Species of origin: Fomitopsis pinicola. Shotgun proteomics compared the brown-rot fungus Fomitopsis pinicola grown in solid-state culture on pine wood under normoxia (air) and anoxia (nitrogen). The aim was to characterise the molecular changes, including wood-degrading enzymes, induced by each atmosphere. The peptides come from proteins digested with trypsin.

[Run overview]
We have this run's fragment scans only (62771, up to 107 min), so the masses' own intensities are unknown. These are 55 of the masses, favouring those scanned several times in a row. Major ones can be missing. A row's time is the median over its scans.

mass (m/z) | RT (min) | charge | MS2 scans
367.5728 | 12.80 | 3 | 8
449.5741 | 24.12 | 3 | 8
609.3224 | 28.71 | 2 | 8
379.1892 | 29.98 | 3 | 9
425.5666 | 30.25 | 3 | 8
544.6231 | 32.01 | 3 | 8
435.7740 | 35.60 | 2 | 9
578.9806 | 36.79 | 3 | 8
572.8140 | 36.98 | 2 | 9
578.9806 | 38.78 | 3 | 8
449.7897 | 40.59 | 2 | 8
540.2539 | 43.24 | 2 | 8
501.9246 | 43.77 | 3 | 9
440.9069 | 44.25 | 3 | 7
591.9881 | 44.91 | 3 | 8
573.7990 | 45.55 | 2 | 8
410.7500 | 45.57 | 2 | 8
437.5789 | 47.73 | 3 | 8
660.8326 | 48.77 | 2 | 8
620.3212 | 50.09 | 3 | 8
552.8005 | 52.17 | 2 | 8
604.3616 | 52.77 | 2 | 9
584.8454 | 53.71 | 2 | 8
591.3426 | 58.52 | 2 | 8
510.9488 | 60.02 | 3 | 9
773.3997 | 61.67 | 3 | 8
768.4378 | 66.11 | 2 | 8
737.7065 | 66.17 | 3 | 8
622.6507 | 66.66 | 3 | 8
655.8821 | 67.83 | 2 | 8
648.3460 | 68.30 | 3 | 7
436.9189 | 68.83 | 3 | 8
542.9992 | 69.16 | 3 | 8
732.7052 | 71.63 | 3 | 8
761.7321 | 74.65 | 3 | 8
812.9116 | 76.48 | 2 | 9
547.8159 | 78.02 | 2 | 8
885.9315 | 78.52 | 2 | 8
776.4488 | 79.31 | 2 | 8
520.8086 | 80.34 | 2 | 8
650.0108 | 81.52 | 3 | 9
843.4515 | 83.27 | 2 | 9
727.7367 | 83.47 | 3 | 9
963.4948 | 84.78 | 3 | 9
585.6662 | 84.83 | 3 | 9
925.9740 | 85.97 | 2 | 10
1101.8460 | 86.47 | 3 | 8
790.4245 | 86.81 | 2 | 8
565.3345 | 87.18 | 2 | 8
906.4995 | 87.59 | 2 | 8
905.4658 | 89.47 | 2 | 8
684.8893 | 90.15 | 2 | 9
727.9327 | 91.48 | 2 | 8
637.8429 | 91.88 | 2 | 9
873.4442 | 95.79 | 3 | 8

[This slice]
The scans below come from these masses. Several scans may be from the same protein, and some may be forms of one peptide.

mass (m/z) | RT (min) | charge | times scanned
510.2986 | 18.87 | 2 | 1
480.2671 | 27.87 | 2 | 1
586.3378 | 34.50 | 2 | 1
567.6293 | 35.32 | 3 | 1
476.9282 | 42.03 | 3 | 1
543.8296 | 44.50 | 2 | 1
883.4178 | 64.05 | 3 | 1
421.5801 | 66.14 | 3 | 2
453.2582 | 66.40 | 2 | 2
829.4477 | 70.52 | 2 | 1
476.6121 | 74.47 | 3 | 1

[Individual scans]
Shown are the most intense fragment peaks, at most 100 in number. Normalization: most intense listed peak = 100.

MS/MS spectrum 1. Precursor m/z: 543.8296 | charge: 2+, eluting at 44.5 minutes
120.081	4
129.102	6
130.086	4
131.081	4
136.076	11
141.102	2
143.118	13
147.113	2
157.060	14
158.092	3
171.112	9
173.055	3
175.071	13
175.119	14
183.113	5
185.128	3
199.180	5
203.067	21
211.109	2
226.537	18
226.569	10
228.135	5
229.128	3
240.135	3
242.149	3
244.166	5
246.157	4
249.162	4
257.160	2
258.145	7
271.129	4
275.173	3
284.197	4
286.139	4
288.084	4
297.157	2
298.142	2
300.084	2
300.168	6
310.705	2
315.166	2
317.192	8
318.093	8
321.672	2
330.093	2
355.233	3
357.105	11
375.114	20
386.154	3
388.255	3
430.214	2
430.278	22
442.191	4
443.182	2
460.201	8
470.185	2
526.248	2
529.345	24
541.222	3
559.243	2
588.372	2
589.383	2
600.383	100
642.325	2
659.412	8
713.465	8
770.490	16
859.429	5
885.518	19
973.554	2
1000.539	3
Peak labels: 659.412 = y6+, 258.145 = y2-NH3+, 129.102 = y1-H2O+, 228.135 = b2+, 130.086 = y1-NH3+, 275.173 = y2+, 388.255 = y3+, 147.113 = y1+, 588.372 = y5+, 315.166 = b3+, 211.109 = b2-NH3+, 297.157 = b3-H2O+, 257.160 = y2-H2O+, 298.142 = b3-NH3+
Best match: LNSLATVIQK (very likely)
Protein: Myosin 5 (FOMPIDRAFT_100965, S8DW45, Fomitopsis schrenkii)
Probably mixed in: SDDGIAVIAAR (2+, m/z 544.29): 175.119 = y1+, 203.067 = b2+, 246.157 = y2+, 317.192 = y3+, 318.093 = b3+, 375.114 = b4+, 430.278 = y4+, 529.345 = y5+, 600.383 = y6+, 713.465 = y7+, 770.490 = y8+, 885.518 = y9+, 1000.539 = y10+

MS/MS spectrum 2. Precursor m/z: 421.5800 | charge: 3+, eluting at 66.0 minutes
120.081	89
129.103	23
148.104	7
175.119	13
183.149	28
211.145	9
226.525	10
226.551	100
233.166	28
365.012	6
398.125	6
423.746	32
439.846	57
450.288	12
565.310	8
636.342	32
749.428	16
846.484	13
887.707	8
Peak labels: 120.081 = Imm-F, 423.746 = y7++, 636.342 = y5+, 233.166 = a2+, 183.149 = PL-CO internal, 749.428 = y6+, 846.484 = y7+, 175.119 = y1+, 450.288 = y3+, 211.145 = PL internal, 565.310 = y4+
Best match: FLGVPLADFKR (near certain)
Protein: Myosin 5 (FOMPIDRAFT_100965, S8DW45, Fomitopsis schrenkii)

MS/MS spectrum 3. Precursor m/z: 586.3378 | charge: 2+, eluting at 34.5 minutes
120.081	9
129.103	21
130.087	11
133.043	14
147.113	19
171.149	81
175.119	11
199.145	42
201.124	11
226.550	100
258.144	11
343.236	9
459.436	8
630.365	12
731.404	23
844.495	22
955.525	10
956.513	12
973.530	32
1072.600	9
Peak labels: 171.149 = a2+, 199.145 = b2+, 973.530 = y8+, 731.404 = y6+, 844.495 = y7+, 129.103 = y1-H2O+, 147.113 = y1+, 956.513 = y8-NH3+, 630.365 = y5+, 130.087 = y1-NH3+, 258.144 = y2-NH3+, 955.525 = y8-H2O+, 1072.600 = y9+
Best match: VVELTQNLQK (near certain)
Protein: Myosin 5 (FOMPIDRAFT_100965, S8DW45, Fomitopsis schrenkii)

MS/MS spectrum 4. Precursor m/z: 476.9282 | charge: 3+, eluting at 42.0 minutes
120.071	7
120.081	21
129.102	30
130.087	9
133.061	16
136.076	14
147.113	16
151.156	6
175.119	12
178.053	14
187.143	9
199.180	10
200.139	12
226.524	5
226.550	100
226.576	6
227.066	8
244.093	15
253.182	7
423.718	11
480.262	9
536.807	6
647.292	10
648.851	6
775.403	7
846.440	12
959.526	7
Peak labels: 244.093 = b2+, 846.440 = y7+, 175.119 = y1+, 423.718 = y7++, 647.292 = y5+, 480.262 = y8++, 227.066 = b2-NH3+, 775.403 = y6+, 959.526 = y8+, 648.851 = y11-NH3++, 536.807 = y9++
Best match: DQLLLAKEDVER (near certain)
Protein: Myosin 5 (FOMPIDRAFT_100965, S8DW45, Fomitopsis schrenkii)

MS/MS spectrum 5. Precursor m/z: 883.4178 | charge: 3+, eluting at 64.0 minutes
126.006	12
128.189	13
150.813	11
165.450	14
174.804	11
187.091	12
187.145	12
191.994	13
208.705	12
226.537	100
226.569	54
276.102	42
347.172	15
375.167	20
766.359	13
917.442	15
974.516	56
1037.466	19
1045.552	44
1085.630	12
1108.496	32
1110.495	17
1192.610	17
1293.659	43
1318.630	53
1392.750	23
Peak labels: 1318.630 = y12+, 1108.496 = y10+, 1037.466 = y9+, 917.442 = b8+
Best match: FHYLNQGGPQSTPIAGVDDAEEFR (toss-up)
Protein: Myosin 5 (FOMPIDRAFT_100965, S8DW45, Fomitopsis schrenkii), if the peptide is right
Probably mixed in: AGM[Oxidation]VVTFAPSNVTTEVK (2+, m/z 883.95): 276.102 = b3+, 375.167 = b4+, 974.516 = y9+, 1045.552 = y10+

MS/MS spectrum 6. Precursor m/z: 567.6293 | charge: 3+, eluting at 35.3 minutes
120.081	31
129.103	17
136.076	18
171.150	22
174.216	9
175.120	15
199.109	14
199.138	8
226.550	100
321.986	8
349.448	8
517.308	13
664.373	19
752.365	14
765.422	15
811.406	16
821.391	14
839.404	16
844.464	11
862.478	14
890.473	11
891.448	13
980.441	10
Peak labels: 120.081 = Imm-F, 664.373 = y6+, 839.404 = b9+, 811.406 = a9+, 175.120 = y1+, 765.422 = y7+, 752.365 = b8+, 862.478 = y8+, 821.391 = b9-H2O+, 517.308 = y5+, 844.464 = y8-H2O+
Best match: GGARPEPSSPTFATGLR (very likely)
Protein: Myosin 5 (FOMPIDRAFT_100965, S8DW45, Fomitopsis schrenkii)

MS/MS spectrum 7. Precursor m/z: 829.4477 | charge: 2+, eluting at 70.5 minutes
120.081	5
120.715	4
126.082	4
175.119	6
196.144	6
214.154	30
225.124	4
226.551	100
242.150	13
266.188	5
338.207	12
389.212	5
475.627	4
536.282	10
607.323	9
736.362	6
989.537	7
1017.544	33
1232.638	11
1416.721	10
Peak labels: 1017.544 = y10+, 214.154 = a2+, 242.150 = b2+, 338.207 = b3-NH3+, 1232.638 = y12+, 536.282 = y5+, 1416.721 = y14+, 607.323 = y6+, 736.362 = y7+, 389.212 = y4+, 120.081 = Imm-F, 225.124 = b2-NH3+
Best match: QILATNPALEAFGNAK (very likely)
Protein: Myosin 5 (FOMPIDRAFT_100965, S8DW45, Fomitopsis schrenkii)

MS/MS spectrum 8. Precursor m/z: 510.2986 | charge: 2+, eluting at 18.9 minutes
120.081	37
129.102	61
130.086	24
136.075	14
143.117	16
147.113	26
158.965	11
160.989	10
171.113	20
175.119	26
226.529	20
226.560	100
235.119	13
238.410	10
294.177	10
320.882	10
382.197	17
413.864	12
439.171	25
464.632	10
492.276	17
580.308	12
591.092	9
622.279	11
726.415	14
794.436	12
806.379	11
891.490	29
Peak labels: 129.102 = y1-H2O+, 120.081 = Imm-F, 891.490 = y8+, 147.113 = y1+, 130.086 = y1-NH3+, 726.415 = b7+, 794.436 = y7+, 294.177 = y2+
Best match: KPTQASIFK (very likely)
Protein: Myosin 5 (FOMPIDRAFT_100965, S8DW45, Fomitopsis schrenkii)

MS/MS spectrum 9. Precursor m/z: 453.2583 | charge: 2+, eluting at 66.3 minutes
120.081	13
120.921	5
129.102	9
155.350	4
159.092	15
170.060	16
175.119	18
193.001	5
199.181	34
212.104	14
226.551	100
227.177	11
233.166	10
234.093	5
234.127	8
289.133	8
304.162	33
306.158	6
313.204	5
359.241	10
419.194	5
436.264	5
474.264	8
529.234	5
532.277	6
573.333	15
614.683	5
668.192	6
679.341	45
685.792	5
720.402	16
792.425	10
Peak labels: 679.341 = y5+, 199.181 = a2+, 304.162 = y2+, 175.119 = y1+, 120.081 = Imm-F, 227.177 = b2+, 792.425 = y6+, 532.277 = y4+, 419.194 = y3+
Best match: LLFLDER (near certain)
Protein: Myosin 5 (FOMPIDRAFT_100965, S8DW45, Fomitopsis schrenkii)

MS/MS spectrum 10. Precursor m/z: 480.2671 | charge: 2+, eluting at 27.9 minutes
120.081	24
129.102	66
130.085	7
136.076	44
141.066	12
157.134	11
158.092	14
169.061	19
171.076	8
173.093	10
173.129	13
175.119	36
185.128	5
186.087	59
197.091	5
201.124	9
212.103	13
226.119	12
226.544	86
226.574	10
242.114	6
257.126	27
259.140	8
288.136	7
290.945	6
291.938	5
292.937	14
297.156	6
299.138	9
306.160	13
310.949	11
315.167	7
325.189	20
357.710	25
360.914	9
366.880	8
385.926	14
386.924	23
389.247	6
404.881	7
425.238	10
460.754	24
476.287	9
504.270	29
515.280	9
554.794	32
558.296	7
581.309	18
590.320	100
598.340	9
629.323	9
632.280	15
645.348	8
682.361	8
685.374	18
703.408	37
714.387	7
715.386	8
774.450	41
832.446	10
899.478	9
Peak labels: 590.320 = y5+, 186.087 = b2+, 774.450 = y7+, 703.408 = y6+, 175.119 = y1+, 257.126 = b3+, 169.061 = b2-NH3+, 158.092 = a2+, 476.287 = y4+, 259.140 = y2-NH3+, 315.167 = LNS internal, 297.156 = LNS-H2O internal, 389.247 = y3+
Best match: ANALNSLTR (near certain)
Protein: Myosin 5 (FOMPIDRAFT_100965, S8DW45, Fomitopsis schrenkii)

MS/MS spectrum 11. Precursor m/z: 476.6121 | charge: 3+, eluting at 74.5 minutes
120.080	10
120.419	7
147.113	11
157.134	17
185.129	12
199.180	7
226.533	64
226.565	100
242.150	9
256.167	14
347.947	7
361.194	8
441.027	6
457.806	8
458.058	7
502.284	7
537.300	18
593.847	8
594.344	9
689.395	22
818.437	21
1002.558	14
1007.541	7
Peak labels: 689.395 = y6+, 818.437 = y7+, 537.300 = y10++, 1002.558 = y9+, 256.167 = LAA internal, 147.113 = y1+, 242.150 = b3+, 594.344 = y11++ isotope, 593.847 = y11++
Best match: AGILAALESLRGEK (very likely)
Protein: Myosin 5 (FOMPIDRAFT_100965, S8DW45, Fomitopsis schrenkii)

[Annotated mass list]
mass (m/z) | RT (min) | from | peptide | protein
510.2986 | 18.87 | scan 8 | KPTQASIFK | Myosin 5 (S8DW45)
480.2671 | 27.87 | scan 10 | ANALNSLTR | Myosin 5 (S8DW45)
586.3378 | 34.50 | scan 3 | VVELTQNLQK | Myosin 5 (S8DW45)
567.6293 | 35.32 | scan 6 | GGARPEPSSPTFATGLR | Myosin 5 (S8DW45)
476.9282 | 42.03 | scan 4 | DQLLLAKEDVER | Myosin 5 (S8DW45)
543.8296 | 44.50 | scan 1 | LNSLATVIQK | Myosin 5 (S8DW45)
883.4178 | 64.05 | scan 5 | FHYLNQGGPQSTPIAGVDDAEEFR (uncertain) | Myosin 5 (S8DW45), if the peptide is right
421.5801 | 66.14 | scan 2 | FLGVPLADFKR | Myosin 5 (S8DW45)
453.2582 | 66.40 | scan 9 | LLFLDER | Myosin 5 (S8DW45)
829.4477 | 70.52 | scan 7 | QILATNPALEAFGNAK | Myosin 5 (S8DW45)
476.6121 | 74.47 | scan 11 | AGILAALESLRGEK | Myosin 5 (S8DW45)

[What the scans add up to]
- Scans 1, 2, 3, 4, 6, 7, 8, 9, 10 and 11: 10 peptides of Myosin 5 (FOMPIDRAFT_100965, S8DW45, Fomitopsis schrenkii). These scans cover residues 39-45, 212-227, 382-392, 679-687, 804-827, 981-990, 1041-1052 and 1120-1145 of its 1633 residues. Scan 5 may belong here too.